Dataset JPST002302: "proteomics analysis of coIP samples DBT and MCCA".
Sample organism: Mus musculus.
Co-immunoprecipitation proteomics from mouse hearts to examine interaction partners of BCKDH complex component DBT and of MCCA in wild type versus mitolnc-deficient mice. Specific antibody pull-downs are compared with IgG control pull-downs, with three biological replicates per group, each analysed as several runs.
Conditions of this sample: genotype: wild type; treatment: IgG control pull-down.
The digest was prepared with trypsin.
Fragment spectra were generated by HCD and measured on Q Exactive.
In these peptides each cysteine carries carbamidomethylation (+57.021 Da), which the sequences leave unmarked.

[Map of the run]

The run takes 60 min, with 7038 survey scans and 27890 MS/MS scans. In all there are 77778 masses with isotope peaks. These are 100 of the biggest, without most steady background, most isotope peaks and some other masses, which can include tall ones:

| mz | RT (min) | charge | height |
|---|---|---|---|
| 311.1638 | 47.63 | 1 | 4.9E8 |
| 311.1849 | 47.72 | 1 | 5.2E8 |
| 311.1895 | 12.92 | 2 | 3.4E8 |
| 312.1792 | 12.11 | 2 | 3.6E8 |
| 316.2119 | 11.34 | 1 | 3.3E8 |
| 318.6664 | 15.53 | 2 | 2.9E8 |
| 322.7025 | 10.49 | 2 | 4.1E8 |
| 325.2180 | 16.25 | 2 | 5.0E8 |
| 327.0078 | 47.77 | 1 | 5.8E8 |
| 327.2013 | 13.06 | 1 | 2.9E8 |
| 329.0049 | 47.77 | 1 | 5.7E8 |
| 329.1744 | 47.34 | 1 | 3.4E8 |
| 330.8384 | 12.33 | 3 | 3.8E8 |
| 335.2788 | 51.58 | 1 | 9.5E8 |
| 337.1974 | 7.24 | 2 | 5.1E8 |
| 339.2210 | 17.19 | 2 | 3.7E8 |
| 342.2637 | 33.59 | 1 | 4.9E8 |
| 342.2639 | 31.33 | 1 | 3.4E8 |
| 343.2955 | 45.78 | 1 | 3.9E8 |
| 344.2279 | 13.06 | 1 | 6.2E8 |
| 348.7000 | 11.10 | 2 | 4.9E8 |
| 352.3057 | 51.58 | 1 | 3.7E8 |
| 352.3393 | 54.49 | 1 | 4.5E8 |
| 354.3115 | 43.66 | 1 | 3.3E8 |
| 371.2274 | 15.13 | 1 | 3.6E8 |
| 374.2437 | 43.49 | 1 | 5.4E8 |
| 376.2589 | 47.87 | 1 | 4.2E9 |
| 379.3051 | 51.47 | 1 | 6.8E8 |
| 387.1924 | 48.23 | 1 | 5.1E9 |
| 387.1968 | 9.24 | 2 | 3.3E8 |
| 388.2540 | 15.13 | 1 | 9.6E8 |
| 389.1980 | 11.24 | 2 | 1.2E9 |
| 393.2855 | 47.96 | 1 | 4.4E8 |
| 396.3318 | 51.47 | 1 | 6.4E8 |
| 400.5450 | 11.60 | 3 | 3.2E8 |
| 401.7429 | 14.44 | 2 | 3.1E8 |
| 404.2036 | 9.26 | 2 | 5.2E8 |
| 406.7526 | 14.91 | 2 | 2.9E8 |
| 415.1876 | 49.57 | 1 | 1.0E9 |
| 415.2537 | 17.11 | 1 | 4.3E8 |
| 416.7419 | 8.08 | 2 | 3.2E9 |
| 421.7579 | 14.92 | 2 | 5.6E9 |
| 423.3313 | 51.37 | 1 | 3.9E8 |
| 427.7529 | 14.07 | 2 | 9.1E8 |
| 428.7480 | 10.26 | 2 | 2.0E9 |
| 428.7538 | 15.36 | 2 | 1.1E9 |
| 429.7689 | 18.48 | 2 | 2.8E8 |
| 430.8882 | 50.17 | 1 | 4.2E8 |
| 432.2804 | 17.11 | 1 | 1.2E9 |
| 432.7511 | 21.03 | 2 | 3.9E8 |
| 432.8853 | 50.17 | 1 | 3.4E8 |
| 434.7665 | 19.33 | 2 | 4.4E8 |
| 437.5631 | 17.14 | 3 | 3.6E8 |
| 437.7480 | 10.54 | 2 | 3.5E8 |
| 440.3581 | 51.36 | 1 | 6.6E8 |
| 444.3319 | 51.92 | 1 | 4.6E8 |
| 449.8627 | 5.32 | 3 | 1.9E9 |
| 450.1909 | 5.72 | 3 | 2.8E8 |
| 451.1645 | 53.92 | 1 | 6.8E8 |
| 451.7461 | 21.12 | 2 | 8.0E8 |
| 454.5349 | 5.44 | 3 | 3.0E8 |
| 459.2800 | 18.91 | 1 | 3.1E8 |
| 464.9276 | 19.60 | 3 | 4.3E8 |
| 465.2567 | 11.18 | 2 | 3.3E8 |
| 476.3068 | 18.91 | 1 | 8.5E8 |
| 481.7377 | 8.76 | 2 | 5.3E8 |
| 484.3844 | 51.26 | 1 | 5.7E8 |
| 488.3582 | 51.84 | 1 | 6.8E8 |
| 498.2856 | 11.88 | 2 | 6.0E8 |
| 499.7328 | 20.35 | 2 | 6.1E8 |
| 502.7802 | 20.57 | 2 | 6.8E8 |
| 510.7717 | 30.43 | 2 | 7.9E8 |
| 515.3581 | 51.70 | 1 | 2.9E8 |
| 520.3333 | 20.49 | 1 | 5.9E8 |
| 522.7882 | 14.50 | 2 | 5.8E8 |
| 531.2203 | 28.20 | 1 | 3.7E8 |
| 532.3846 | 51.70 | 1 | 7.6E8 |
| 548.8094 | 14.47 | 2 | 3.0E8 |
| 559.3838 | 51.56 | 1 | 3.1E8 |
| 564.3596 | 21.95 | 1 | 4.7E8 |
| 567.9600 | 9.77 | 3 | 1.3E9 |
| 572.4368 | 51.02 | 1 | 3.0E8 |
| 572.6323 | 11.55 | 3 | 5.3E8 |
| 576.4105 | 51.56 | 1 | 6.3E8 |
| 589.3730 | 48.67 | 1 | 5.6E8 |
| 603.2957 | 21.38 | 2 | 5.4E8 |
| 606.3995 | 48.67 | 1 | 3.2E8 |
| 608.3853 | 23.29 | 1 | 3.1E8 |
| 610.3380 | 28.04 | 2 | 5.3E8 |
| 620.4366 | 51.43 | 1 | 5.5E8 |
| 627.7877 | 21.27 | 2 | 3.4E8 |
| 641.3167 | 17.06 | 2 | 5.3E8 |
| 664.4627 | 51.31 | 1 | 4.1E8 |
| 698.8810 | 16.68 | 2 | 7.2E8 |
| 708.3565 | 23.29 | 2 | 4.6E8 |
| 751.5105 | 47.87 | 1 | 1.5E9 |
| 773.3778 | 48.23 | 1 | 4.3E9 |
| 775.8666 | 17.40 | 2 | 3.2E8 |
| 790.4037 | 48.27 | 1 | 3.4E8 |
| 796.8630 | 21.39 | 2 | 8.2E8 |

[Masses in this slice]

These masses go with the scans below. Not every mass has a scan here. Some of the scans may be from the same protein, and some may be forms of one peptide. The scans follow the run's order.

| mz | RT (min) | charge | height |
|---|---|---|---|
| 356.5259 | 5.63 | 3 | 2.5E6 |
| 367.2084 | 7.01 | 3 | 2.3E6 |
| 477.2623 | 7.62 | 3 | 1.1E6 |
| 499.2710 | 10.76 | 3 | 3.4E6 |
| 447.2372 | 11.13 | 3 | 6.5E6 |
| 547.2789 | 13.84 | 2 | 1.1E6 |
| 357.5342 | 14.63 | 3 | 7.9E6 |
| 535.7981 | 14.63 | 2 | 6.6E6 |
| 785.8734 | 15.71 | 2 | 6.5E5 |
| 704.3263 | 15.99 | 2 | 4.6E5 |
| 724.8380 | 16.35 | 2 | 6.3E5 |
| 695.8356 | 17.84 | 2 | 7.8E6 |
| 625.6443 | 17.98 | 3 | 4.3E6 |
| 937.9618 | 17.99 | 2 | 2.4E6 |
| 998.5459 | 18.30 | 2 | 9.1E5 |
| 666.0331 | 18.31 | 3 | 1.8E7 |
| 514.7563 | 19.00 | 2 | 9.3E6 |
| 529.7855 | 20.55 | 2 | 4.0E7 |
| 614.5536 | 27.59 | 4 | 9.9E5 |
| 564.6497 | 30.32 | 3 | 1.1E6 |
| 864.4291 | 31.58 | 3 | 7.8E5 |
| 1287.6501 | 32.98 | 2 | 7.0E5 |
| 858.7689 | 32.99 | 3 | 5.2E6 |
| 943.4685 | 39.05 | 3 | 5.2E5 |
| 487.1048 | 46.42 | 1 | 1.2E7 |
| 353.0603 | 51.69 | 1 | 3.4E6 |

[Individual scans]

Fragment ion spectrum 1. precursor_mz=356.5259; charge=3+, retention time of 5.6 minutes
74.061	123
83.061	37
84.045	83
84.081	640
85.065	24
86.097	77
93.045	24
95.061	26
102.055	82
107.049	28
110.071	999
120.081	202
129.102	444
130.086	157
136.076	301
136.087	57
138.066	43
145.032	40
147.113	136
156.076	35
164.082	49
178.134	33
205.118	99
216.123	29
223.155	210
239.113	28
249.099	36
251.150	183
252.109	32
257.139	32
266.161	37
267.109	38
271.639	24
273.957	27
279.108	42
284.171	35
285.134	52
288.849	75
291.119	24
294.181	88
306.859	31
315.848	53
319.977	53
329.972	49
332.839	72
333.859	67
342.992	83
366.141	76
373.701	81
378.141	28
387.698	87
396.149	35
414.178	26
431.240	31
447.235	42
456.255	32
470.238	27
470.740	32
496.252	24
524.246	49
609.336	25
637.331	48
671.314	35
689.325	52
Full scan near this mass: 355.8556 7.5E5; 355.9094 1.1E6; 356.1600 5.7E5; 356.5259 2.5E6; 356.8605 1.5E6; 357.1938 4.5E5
Likeliest peptide: HLKEEHFK
Match probability: 99%
Assignments:
147.113 y1
74.061 y1++
294.181 y2
431.240 y3
216.123 y3++
689.325 y5
251.150 b2
637.331 b5
387.698 b6++
129.102 y1-H2O
130.086 y1-NH3
271.639 y4-H2O++
671.314 y5-H2O
223.155 a2
609.336 a5
239.113 int EH-CO
249.099 int EH-H2O
257.139 int HF-CO
267.109 int EH
285.134 int HF
378.141 int EEH-H2O
396.149 int EEH
414.178 int EHF
524.246 int KEEH
84.045 immonium E-H2O
84.081 immonium K-NH3
86.097 immonium L/I
102.055 immonium E
110.071 immonium H
120.081 immonium F

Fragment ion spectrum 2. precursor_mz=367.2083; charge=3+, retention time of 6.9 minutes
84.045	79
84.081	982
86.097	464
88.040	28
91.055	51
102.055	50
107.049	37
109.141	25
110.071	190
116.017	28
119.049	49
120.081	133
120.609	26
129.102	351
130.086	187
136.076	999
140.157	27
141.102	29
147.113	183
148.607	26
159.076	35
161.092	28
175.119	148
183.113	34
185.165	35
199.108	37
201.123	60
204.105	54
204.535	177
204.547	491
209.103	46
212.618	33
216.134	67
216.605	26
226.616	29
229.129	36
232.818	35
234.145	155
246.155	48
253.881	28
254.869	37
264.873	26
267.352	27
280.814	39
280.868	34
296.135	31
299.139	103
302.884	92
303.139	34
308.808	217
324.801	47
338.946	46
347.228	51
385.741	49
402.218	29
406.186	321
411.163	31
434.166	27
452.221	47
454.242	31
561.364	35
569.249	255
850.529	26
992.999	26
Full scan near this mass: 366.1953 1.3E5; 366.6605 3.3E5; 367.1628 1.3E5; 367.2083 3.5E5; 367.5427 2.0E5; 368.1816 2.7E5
Likeliest peptide: KDAHSTLLSK
Match probability: 80%
Lower-ranked matches: something unlisted (prob. 20%)
Assignments:
147.113 y1
234.145 y2
347.228 y3
561.364 y5
452.221 b4
226.616 b4++
129.102 y1-H2O
130.086 y1-NH3
216.134 a2
84.081 immonium K-NH3
86.097 immonium L/I
88.040 immonium D
110.071 immonium H

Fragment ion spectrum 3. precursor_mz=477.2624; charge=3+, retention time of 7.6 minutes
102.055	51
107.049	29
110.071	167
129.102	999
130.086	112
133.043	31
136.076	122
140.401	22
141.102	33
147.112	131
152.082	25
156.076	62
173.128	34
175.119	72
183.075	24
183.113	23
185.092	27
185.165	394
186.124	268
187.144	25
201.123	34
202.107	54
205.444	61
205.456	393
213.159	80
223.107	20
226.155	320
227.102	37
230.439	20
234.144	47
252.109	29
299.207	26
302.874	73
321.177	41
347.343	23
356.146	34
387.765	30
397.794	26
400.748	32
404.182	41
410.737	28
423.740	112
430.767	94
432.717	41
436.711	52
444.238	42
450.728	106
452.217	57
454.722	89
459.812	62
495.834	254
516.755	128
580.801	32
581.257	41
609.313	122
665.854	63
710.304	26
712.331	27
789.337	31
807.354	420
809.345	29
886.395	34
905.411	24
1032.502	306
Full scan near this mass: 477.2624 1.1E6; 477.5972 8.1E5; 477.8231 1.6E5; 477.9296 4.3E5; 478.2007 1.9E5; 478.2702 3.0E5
Likeliest peptide: VLGKPKPEEMSSK
Match probability: 99%
Assignments:
147.112 y1
234.144 y2
321.177 y3
452.217 y4
581.257 y5
710.304 y6
807.354 y7
404.182 y7++
1032.502 y9
516.755 y9++
580.801 y10++
609.313 y11++
665.854 y12++
444.238 y12+++
213.159 b2
129.102 y1-H2O
130.086 y1-NH3
789.337 y7-H2O
185.165 a2
299.207 int LGK
356.146 int PEE
712.331 int PKPEEM
102.055 immonium E

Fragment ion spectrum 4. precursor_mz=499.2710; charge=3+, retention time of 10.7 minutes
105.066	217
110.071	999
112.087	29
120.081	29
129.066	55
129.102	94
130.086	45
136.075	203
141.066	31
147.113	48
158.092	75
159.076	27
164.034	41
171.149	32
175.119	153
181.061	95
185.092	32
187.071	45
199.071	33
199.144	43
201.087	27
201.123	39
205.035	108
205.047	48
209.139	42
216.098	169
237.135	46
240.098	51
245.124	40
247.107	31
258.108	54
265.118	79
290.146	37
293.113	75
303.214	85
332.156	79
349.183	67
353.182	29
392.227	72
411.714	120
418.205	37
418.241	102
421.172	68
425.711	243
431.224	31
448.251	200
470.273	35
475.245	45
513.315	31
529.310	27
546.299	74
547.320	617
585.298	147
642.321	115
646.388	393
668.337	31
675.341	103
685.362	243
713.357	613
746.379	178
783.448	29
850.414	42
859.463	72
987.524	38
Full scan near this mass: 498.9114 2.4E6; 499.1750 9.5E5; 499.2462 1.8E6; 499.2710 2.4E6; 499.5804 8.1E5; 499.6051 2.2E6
Likeliest peptide: RLAEDGAHVVVSSR
Match probability: 99%
Assignments:
175.119 y1
349.183 y3
448.251 y4
547.320 y5
646.388 y6
783.448 y7
392.227 y7++
470.273 b4
585.298 b5
642.321 b6
713.357 b7
850.414 b8
425.711 b8++
475.245 b9++
158.092 y1-NH3
245.124 y2-NH3
332.156 y3-NH3
431.224 y4-NH3
529.310 y5-H2O
685.362 a7
129.066 int GA
171.149 int VV-CO
199.144 int VV
201.087 int AE
209.139 int HV-CO
237.135 int HV
110.071 immonium H
112.087 immonium R-NH3

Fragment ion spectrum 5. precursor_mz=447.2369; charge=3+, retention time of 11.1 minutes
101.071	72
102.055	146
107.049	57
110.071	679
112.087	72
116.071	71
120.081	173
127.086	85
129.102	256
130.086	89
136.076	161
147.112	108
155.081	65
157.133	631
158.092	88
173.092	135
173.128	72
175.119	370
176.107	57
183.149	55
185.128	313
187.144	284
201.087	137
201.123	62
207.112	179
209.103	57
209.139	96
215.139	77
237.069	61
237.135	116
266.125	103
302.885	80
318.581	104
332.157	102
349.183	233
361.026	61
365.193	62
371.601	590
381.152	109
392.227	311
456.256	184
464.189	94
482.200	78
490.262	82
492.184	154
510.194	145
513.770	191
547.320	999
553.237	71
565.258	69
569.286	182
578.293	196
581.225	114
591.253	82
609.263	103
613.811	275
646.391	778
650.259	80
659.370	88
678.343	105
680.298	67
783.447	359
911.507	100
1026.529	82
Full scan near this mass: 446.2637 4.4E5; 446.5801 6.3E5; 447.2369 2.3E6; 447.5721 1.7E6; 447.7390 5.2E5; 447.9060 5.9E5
Compared with scan 4, this peptide measures about 156.10 Da lighter. Shared peaks include scan 4's y1, y3, y5, y6, y7 and y7++.
Likeliest peptide: LAEDGAHVVVSSR
Match probability: 99%
Assignments:
175.119 y1
349.183 y3
547.320 y5
646.391 y6
783.447 y7
392.227 y7++
911.507 y9
456.256 y9++
1026.529 y10
513.770 y10++
578.293 y11++
613.811 y12++
185.128 b2
158.092 y1-NH3
332.157 y3-NH3
569.286 y11-H2O++
157.133 a2
173.092 int AE-CO
201.087 int AE
209.103 int AH
209.139 int HV-CO
237.135 int HV
266.125 int GAH
365.193 int GAHV
381.152 int DGAH
102.055 immonium E
110.071 immonium H
112.087 immonium R-NH3

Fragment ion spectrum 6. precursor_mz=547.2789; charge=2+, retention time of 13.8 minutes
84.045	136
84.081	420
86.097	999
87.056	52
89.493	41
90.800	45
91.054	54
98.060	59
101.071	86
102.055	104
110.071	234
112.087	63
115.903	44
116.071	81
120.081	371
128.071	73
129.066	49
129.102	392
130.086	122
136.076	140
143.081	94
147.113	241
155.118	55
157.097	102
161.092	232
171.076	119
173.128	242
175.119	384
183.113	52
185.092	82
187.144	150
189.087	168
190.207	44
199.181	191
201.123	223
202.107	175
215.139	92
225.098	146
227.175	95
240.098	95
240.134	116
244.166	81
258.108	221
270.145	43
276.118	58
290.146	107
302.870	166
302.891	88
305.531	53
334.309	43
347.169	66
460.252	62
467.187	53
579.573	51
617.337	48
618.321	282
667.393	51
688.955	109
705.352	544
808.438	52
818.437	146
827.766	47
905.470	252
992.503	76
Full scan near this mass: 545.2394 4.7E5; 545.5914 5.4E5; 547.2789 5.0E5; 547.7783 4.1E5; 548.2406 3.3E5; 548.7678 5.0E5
Likeliest peptide: TSSLSASLGDR
Match probability: 99%
Assignments:
175.119 y1
290.146 y2
347.169 y3
460.252 y4
618.321 y6
705.352 y7
818.437 y8
905.470 y9
992.503 y10
189.087 b2
276.118 b3
171.076 b2-H2O
258.108 b3-H2O
161.092 a2
86.097 immonium L/I
112.087 immonium R-NH3

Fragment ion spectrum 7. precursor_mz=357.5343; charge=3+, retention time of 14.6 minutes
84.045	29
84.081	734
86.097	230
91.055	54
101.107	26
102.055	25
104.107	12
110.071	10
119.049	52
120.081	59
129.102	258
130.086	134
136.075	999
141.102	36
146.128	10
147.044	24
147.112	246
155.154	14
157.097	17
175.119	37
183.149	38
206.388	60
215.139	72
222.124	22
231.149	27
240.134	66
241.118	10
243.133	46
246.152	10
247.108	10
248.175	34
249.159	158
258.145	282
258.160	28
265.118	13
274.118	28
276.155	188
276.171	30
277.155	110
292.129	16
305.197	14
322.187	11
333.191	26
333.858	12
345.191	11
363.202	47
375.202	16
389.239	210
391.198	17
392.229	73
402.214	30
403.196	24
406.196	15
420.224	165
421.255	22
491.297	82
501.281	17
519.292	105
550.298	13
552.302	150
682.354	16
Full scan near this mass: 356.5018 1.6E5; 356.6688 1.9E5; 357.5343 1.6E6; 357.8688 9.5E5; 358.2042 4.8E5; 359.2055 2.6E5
Likeliest peptide: KFSGVYLEK
Match probability: 99%
Assignments:
147.112 y1
276.155 y2
389.239 y3
552.302 y4
276.171 b2
363.202 b3
420.224 b4
519.292 b5
682.354 b6
129.102 y1-H2O
130.086 y1-NH3
258.145 y2-H2O
258.160 b2-H2O
345.191 b3-H2O
402.214 b4-H2O
403.196 b4-NH3
501.281 b5-H2O
101.107 a1
248.175 a2
392.229 a4
491.297 a5
157.097 int GV
215.139 int LE-CO
243.133 int LE
249.159 int YL-CO
274.118 int FSG-H2O
277.155 int YL
292.129 int FSG
391.198 int FSGV
406.196 int YLE
84.045 immonium E-H2O
84.081 immonium K-NH3
86.097 immonium L/I
102.055 immonium E
120.081 immonium F
136.075 immonium Y

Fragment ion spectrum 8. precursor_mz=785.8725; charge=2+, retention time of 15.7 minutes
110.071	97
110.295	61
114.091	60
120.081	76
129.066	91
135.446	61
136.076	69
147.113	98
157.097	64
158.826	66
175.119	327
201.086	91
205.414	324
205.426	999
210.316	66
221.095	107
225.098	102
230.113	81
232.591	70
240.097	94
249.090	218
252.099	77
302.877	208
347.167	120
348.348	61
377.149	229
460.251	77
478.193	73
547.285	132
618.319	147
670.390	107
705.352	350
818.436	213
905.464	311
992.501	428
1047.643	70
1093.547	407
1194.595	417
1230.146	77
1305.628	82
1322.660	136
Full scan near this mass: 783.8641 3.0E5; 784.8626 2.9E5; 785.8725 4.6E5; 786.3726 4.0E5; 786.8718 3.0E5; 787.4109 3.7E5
Compared with scan 6, the neutral mass is about 477.19 Da heavier. Shared peaks include that scan's y1, y3, y4, y6, y7, y8, y9 and y10.
Likeliest peptide: M(ox)TQTTSSLSASLGDR
Match probability: 99%
Assignments:
175.119 y1
347.167 y3
460.251 y4
547.285 y5
618.319 y6
705.352 y7
818.436 y8
905.464 y9
992.501 y10
1093.547 y11
1194.595 y12
1322.660 y13
249.090 b2
377.149 b3
478.193 b4
1305.628 y13-NH3
221.095 a2
230.113 int TQ

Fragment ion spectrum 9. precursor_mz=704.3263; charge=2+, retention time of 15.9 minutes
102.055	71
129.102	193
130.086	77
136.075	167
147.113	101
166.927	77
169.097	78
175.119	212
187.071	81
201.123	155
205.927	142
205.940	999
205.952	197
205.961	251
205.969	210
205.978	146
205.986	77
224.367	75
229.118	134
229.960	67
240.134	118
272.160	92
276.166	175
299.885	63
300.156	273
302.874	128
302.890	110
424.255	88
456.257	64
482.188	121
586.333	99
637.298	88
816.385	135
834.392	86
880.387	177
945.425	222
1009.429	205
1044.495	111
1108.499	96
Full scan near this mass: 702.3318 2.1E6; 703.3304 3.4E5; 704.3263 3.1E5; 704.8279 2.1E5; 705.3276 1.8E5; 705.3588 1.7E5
Likeliest peptide: ADIVENQ(deam)VM(ox)DTR
Match probability: 50%
Lower-ranked matches: ADIVEN(deam)QVM(ox)DTR (prob. 50%)
Localization is not certain.
Assignments (top candidate):
175.119 y1
276.166 y2
637.298 y5
880.387 y7
1009.429 y8
1108.499 y9
187.071 b2
300.156 b3
816.385 y7-CH4SO
945.425 y8-CH4SO
1044.495 y9-CH4SO
272.160 a3
102.055 immonium E

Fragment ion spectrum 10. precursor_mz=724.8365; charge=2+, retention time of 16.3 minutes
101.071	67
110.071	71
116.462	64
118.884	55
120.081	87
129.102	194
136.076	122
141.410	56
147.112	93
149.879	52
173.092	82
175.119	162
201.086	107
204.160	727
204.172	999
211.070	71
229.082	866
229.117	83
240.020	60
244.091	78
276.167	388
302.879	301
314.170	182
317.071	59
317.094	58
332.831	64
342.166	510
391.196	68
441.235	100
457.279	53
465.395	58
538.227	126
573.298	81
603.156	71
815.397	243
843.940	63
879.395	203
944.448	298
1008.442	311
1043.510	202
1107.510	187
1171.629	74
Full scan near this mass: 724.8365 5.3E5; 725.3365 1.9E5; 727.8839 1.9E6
Likeliest peptide: (ac)-ADIVENQVM(ox)DTR
Match probability: 85%
Lower-ranked matches: something unlisted (prob. 15%)
Assignments:
175.119 y1
276.167 y2
391.196 y3
538.227 y4
879.395 y7
1008.442 y8
1107.510 y9
229.082 b2
342.166 b3
441.235 b4
573.298 y5-CH4SO
815.397 y7-CH4SO
944.448 y8-CH4SO
1043.510 y9-CH4SO
211.070 b2-H2O
201.086 a2
314.170 a3
229.117 int DI
244.091 int EN
101.071 immonium Q

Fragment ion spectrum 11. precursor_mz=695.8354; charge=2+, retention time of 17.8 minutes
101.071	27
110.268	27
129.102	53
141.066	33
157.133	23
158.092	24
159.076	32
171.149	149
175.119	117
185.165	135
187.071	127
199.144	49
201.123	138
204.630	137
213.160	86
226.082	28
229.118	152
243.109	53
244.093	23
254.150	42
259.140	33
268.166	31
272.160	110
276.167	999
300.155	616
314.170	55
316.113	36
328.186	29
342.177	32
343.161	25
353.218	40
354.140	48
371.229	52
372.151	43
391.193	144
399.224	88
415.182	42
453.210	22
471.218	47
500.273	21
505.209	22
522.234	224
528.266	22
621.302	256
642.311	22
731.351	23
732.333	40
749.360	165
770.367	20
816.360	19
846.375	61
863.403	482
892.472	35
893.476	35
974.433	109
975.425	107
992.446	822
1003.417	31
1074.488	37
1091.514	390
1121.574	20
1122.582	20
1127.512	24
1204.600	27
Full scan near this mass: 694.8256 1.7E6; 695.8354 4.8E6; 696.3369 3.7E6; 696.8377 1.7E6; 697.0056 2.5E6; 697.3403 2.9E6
Relative to scan 10, the neutral mass is about 58.00 Da lighter. Shared peaks include scan 10's y1, y2 and y3.
Likeliest peptide: ADIVENQVMDTR
Match probability: 99%
Assignments:
175.119 y1
276.167 y2
391.193 y3
522.234 y4
621.302 y5
749.360 y6
863.403 y7
992.446 y8
1091.514 y9
1204.600 y10
187.071 b2
300.155 b3
399.224 b4
528.266 b5
642.311 b6
770.367 b7
158.092 y1-NH3
259.140 y2-NH3
505.209 y4-NH3
731.351 y6-H2O
732.333 y6-NH3
846.375 y7-NH3
974.433 y8-H2O
975.425 y8-NH3
1074.488 y9-NH3
159.076 a2
272.160 a3
371.229 a4
500.273 a5
185.165 int IV-CO
201.123 int DI-CO
213.160 int IV
226.082 int EN-H2O
229.118 int DI
243.109 int NQ
244.093 int EN
328.186 int DIV
342.177 int NQV
343.161 int VEN
354.140 int ENQ-H2O
372.151 int ENQ
471.218 int VENQ
101.071 immonium Q

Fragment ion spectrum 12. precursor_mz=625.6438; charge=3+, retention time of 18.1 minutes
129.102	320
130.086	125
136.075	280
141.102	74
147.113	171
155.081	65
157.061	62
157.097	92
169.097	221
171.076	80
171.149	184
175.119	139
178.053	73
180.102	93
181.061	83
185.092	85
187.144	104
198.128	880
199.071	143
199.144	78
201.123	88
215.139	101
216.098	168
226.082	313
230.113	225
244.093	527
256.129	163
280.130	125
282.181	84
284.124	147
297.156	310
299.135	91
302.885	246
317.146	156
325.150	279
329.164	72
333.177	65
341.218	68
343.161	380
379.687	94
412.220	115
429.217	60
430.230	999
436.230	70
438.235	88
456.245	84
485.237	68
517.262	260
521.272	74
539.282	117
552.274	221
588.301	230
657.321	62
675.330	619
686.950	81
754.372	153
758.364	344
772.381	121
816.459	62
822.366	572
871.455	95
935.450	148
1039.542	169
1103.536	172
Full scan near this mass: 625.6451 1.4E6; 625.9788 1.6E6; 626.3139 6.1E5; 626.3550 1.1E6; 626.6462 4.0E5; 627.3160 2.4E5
Likeliest peptide: ENVLTQSPAIM(ox)SASPGEK
Match probability: 99%
Assignments:
147.113 y1
333.177 y3
430.230 y4
517.262 y5
588.301 y6
675.330 y7
822.366 y8
935.450 y9
1103.536 y11
552.274 y11++
244.093 b2
343.161 b3
456.245 b4
772.381 b7
129.102 y1-H2O
130.086 y1-NH3
412.220 y4-H2O
657.321 y7-H2O
329.164 y7-H2O++
871.455 y9-CH4SO
1039.542 y11-CH4SO
758.364 y15-NH3++
226.082 b2-H2O
325.150 b3-H2O
438.235 b4-H2O
539.282 b5-H2O
754.372 b7-H2O
216.098 a2
141.102 int PA-CO
155.081 int PG
157.097 int SP-CO
169.097 int PA
185.092 int SP
187.144 int LT-CO
215.139 int LT
230.113 int TQ
256.129 int SPA
282.181 int PAI
284.124 int PGE
299.135 int TQS-H2O
317.146 int TQS
429.217 int PAIM(ox)

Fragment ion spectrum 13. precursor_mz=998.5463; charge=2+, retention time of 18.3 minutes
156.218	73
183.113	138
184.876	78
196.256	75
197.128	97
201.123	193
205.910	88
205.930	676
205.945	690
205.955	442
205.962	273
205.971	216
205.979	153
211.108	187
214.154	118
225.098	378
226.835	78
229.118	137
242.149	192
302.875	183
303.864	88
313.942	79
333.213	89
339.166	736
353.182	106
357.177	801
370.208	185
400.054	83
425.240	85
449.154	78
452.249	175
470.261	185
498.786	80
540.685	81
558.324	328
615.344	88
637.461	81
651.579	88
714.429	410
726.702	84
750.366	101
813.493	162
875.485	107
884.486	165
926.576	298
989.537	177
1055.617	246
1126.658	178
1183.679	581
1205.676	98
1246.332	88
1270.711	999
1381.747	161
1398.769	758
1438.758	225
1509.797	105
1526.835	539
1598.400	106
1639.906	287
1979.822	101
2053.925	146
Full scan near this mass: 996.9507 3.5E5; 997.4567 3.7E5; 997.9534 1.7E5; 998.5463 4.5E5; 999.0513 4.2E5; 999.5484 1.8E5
Likeliest peptide: Q(deam)VQLQQSGAELVRPGASVK
Match probability: 99%
Assignments:
333.213 y3
558.324 y6
714.429 y7
813.493 y8
926.576 y9
1055.617 y10
1126.658 y11
1183.679 y12
1270.711 y13
1398.769 y14
1526.835 y15
1639.906 y16
884.486 y17++
229.118 b2
357.177 b3
470.261 b4
1438.758 b13
1381.747 y14-NH3
1509.797 y15-NH3
875.485 y17-H2O++
211.108 b2-H2O
339.166 b3-H2O
452.249 b4-H2O
201.123 a2
989.537 precursor-H2O++
214.154 int QL-CO
242.149 int QL
370.208 int QLQ

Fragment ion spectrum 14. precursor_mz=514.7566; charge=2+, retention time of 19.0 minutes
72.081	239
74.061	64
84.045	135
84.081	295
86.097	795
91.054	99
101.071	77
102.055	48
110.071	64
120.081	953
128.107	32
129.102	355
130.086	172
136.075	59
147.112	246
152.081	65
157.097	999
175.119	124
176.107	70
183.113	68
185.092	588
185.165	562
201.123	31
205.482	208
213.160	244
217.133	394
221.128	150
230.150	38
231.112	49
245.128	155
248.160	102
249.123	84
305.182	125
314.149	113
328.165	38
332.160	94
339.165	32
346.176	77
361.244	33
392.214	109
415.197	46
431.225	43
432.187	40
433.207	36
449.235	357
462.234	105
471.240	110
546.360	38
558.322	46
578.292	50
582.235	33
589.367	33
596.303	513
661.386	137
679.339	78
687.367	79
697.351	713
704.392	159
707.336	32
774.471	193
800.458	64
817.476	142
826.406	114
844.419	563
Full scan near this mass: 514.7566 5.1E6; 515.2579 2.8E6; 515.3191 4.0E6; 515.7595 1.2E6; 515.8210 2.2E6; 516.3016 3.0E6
Likeliest peptide: SPFTFGSGTK
Match probability: 99%
Assignments:
147.112 y1
248.160 y2
305.182 y3
392.214 y4
449.235 y5
596.303 y6
697.351 y7
844.419 y8
471.240 y9++
185.092 b2
332.160 b3
433.207 b4
129.102 y1-H2O
130.086 y1-NH3
230.150 y2-H2O
431.225 y5-H2O
578.292 y6-H2O
679.339 y7-H2O
826.406 y8-H2O
462.234 y9-H2O++
314.149 b3-H2O
415.197 b4-H2O
157.097 a2
217.133 int PF-CO
221.128 int FT-CO
231.112 int FT-H2O
245.128 int PF
249.123 int FT
328.165 int PFT-H2O
346.176 int PFT
74.061 immonium T
84.081 immonium K-NH3
120.081 immonium F

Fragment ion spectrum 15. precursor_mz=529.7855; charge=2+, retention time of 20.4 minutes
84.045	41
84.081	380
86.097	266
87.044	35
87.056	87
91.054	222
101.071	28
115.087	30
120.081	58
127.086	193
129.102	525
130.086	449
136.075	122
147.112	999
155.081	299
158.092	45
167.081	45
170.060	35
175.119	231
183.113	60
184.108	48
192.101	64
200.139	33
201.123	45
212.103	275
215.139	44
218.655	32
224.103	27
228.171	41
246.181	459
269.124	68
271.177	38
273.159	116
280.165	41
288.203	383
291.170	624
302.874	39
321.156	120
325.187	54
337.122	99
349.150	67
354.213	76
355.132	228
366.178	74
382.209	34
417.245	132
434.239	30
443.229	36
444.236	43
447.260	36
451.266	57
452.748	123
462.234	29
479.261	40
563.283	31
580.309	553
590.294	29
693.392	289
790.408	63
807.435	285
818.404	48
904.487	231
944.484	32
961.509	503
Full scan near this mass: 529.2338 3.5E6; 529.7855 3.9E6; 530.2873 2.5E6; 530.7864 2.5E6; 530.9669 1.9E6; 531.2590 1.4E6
Likeliest peptide: PGPNIYELR
Match probability: 90%
Assignments:
175.119 y1
288.203 y2
417.245 y3
580.309 y4
693.392 y5
807.435 y6
904.487 y7
452.748 y7++
961.509 y8
155.081 b2
366.178 b4
479.261 b5
158.092 y1-NH3
271.177 y2-NH3
563.283 y4-NH3
790.408 y6-NH3
444.236 y7-NH3++
944.484 y8-NH3
349.150 b4-NH3
462.234 b5-NH3
127.086 a2
451.266 a5
184.108 int PN-CO
212.103 int PN
269.124 int GPN
325.187 int PNI
382.209 int GPNI
84.045 immonium E-H2O
86.097 immonium L/I
87.056 immonium N
136.075 immonium Y

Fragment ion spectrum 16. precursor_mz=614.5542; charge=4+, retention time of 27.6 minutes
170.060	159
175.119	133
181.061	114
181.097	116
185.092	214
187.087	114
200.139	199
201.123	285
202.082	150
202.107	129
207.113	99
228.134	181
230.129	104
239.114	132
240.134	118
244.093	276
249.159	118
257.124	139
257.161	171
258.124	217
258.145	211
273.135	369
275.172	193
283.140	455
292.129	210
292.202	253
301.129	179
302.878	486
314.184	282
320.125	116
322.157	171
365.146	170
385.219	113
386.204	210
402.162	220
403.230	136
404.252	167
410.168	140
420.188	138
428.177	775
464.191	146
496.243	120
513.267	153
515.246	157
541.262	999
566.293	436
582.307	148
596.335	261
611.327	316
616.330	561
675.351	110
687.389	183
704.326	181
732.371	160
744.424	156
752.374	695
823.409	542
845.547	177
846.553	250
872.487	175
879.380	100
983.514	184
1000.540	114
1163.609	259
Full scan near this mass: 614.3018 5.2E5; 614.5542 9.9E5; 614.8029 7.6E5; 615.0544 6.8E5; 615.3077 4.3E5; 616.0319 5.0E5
Likeliest peptide: ASQDISNYLNWYQQKPDGTVK
Match probability: 99%
Assignments:
404.252 y4
616.330 y6
744.424 y7
872.487 y8
1000.540 y9
1163.609 y10
582.307 y10++
675.351 y11++
732.371 y12++
402.162 b4
515.246 b5
879.380 b8
983.514 y9-NH3

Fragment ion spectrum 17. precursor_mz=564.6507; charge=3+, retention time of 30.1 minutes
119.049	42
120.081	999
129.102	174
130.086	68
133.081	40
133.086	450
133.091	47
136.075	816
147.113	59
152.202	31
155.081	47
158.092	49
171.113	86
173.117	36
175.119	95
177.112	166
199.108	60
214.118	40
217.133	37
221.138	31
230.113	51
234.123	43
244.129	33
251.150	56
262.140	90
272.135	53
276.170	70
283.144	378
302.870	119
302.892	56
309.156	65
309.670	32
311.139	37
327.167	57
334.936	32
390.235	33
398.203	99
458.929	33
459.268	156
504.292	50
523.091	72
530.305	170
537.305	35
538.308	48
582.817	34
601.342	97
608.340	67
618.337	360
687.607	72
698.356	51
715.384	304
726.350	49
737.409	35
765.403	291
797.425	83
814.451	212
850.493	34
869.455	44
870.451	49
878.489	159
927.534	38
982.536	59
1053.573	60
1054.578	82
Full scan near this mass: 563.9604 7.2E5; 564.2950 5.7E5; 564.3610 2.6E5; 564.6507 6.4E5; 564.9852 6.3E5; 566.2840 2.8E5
Likeliest peptide: HLGPVNFLVNAAGINR
Match probability: 99%
Assignments:
175.119 y1
459.268 y4
530.305 y5
601.342 y6
715.384 y7
814.451 y8
927.534 y9
251.150 b2
504.292 b5
618.337 b6
309.670 b6++
765.403 b7
878.489 b8
158.092 y1-NH3
272.135 y2-NH3
698.356 y7-NH3
797.425 y8-NH3
608.340 b12-H2O++
737.409 a7
850.493 a8
155.081 int GP
171.113 int LG
214.118 int VN
120.081 immonium F

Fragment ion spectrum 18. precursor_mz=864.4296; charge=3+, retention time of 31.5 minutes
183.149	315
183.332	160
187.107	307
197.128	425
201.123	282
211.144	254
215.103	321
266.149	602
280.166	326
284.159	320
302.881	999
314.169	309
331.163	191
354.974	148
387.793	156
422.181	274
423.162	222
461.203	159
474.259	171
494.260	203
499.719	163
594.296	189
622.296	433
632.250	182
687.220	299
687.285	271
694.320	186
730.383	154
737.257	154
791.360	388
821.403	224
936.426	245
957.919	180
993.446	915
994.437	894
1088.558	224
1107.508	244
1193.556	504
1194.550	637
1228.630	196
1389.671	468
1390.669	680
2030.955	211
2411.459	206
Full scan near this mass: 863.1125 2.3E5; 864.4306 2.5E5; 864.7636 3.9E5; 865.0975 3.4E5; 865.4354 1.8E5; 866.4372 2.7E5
Likeliest peptide: DVVM(ox)TQ(deam)TPLSLPVSLGDQASISCR
Match probability: 20%
Lower-ranked matches: DVVM(ox)TQTPLSLPVSLGDQ(deam)ASISCR (prob. 15%); something unlisted (prob. 65%)
Localization is not certain.
Assignments (top candidate):
422.181 y3
622.296 y5
821.403 y7
936.426 y8
993.446 y9
1193.556 y11
1389.671 y13
215.103 b2
314.169 b3
461.203 b4
187.107 a2
266.149 int PVS-H2O
284.159 int PVS
1194.550 y11 isotope
1390.669 y13 isotope

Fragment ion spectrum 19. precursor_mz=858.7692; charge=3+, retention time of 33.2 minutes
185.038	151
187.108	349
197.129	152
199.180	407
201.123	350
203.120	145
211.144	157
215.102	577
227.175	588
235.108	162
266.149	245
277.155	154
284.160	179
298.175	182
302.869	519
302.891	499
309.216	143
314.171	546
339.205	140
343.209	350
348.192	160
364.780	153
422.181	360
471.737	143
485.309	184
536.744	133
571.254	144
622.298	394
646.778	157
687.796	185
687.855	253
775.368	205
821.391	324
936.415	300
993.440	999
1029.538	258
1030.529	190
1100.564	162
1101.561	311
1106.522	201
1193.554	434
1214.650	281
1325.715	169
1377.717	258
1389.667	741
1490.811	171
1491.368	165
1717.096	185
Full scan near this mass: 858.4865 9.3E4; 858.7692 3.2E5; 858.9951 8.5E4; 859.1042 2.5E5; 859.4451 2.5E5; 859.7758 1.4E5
Likeliest peptide: DVVMTQTPLSLPVSLGDQASISCR
Match probability: 90%
Assignments:
422.181 y3
622.298 y5
821.391 y7
936.415 y8
993.440 y9
1106.522 y10
1193.554 y11
1389.667 y13
215.102 b2
314.171 b3
775.368 b7
187.108 a2
266.149 int PVS-H2O
284.160 int PVS
298.175 int PLS

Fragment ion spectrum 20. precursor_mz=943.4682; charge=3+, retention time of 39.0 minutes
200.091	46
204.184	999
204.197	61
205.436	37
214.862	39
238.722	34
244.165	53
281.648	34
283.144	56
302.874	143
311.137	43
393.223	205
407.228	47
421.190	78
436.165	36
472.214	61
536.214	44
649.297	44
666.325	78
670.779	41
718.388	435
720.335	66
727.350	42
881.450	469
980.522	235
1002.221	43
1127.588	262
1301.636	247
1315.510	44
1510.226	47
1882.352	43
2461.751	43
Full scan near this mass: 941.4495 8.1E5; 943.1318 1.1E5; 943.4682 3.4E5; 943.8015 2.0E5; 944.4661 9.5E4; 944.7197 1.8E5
Likeliest peptide: VIN(deam)SCHRQMAEIAVNAVLTVADMER
Match probability: 30%
Lower-ranked matches: VINSCHRQMAEIAVNAVLTVADMER picked at isotope +1 (prob. 10%); VINSCHRQMAEIAVN(deam)AVLTVADMER (prob. 5%); something unlisted (prob. 55%)
The 1 Da shift has two readings: isotope or deamidation.
Assignments (top candidate):
311.137 y5++
720.335 y6
1127.588 y20++

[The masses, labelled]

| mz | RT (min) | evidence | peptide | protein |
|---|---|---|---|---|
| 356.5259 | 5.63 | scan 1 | HLKEEHFK | Cbr4 |
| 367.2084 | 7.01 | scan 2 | KDAHSTLLSK (uncertain) | Nipsnap1, if the peptide is right |
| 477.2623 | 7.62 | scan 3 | VLGKPKPEEMSSK | Myl4 |
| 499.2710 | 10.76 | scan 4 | RLAEDGAHVVVSSR | Dhrs4 |
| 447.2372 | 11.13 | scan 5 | LAEDGAHVVVSSR | Dhrs4 |
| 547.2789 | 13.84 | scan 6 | TSSLSASLGDR | MAb 31C6 light chain (A0A0B6VQ20) |
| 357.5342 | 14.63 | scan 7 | KFSGVYLEK | Inmt |
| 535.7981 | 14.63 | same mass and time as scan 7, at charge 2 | KFSGVYLEK | Inmt |
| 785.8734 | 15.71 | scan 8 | M(ox)TQTTSSLSASLGDR | MAb 31C6 light chain (A0A0B6VQ20) |
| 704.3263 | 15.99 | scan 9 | ADIVENQ(deam)VM(ox)DTR (site uncertain) | Gstm1 |
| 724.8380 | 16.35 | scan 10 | (ac)-ADIVENQVM(ox)DTR | Gstm1 |
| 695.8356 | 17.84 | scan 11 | ADIVENQVMDTR | Gstm1 |
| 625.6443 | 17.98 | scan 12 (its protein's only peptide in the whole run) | ENVLTQSPAIM(ox)SASPGEK | Igkv4-57-1 (rests on one peptide) |
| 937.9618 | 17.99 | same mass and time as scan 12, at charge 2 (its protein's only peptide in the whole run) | ENVLTQSPAIM(ox)SASPGEK | Igkv4-57-1 (rests on one peptide) |
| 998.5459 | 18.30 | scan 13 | Q(deam)VQLQQSGAELVRPGASVK | Ighv1-23 |
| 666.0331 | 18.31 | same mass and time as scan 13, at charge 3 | Q(deam)VQLQQSGAELVRPGASVK | Ighv1-23 |
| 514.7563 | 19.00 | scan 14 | SPFTFGSGTK | Anti-dectin-1 15E2 light chain (A0A097PUD0) |
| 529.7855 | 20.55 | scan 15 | PGPNIYELR | - |
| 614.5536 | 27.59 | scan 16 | ASQDISNYLNWYQQKPDGTVK | MAb 31C6 light chain (A0A0B6VQ20) |
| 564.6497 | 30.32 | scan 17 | HLGPVNFLVNAAGINR | Cbr4 |
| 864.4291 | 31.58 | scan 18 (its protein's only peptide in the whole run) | DVVM(ox)TQ(deam)TPLSLPVSLGDQASISCR (only a guess) | Ig kappa chain V-II region 26-10 (P01631), if the peptide is right (rests on one peptide) |
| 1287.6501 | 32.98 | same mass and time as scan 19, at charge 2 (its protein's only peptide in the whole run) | DVVMTQTPLSLPVSLGDQASISCR | Ig kappa chain V-II region 26-10 (P01631) (rests on one peptide) |
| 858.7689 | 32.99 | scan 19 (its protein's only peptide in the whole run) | DVVMTQTPLSLPVSLGDQASISCR | Ig kappa chain V-II region 26-10 (P01631) (rests on one peptide) |
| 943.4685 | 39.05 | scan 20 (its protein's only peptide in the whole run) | VIN(deam)SCHRQMAEIAVNAVLTVADMER (only a guess) | Cct5, if the peptide is right (rests on one peptide) |
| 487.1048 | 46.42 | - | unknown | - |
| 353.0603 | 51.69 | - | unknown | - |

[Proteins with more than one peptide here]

- Scans 1 and 17: 2 peptides of 3-oxoacyl-[acyl-carrier-protein] reductase (Cbr4, Q91VT4). These scans cover residues 73-88 and 187-194 of its 236 residues.
- Scans 4 and 5: 2 peptides of Dehydrogenase/reductase SDR family member 4 (Dhrs4, Q99LB2). These scans cover residues 52-65 of its 279 residues.
- Scans 6, 8 and 16: 3 peptides of MAb 31C6 light chain (LC, A0A0B6VQ20). These scans cover residues 24-38 and 45-65 of its 234 residues.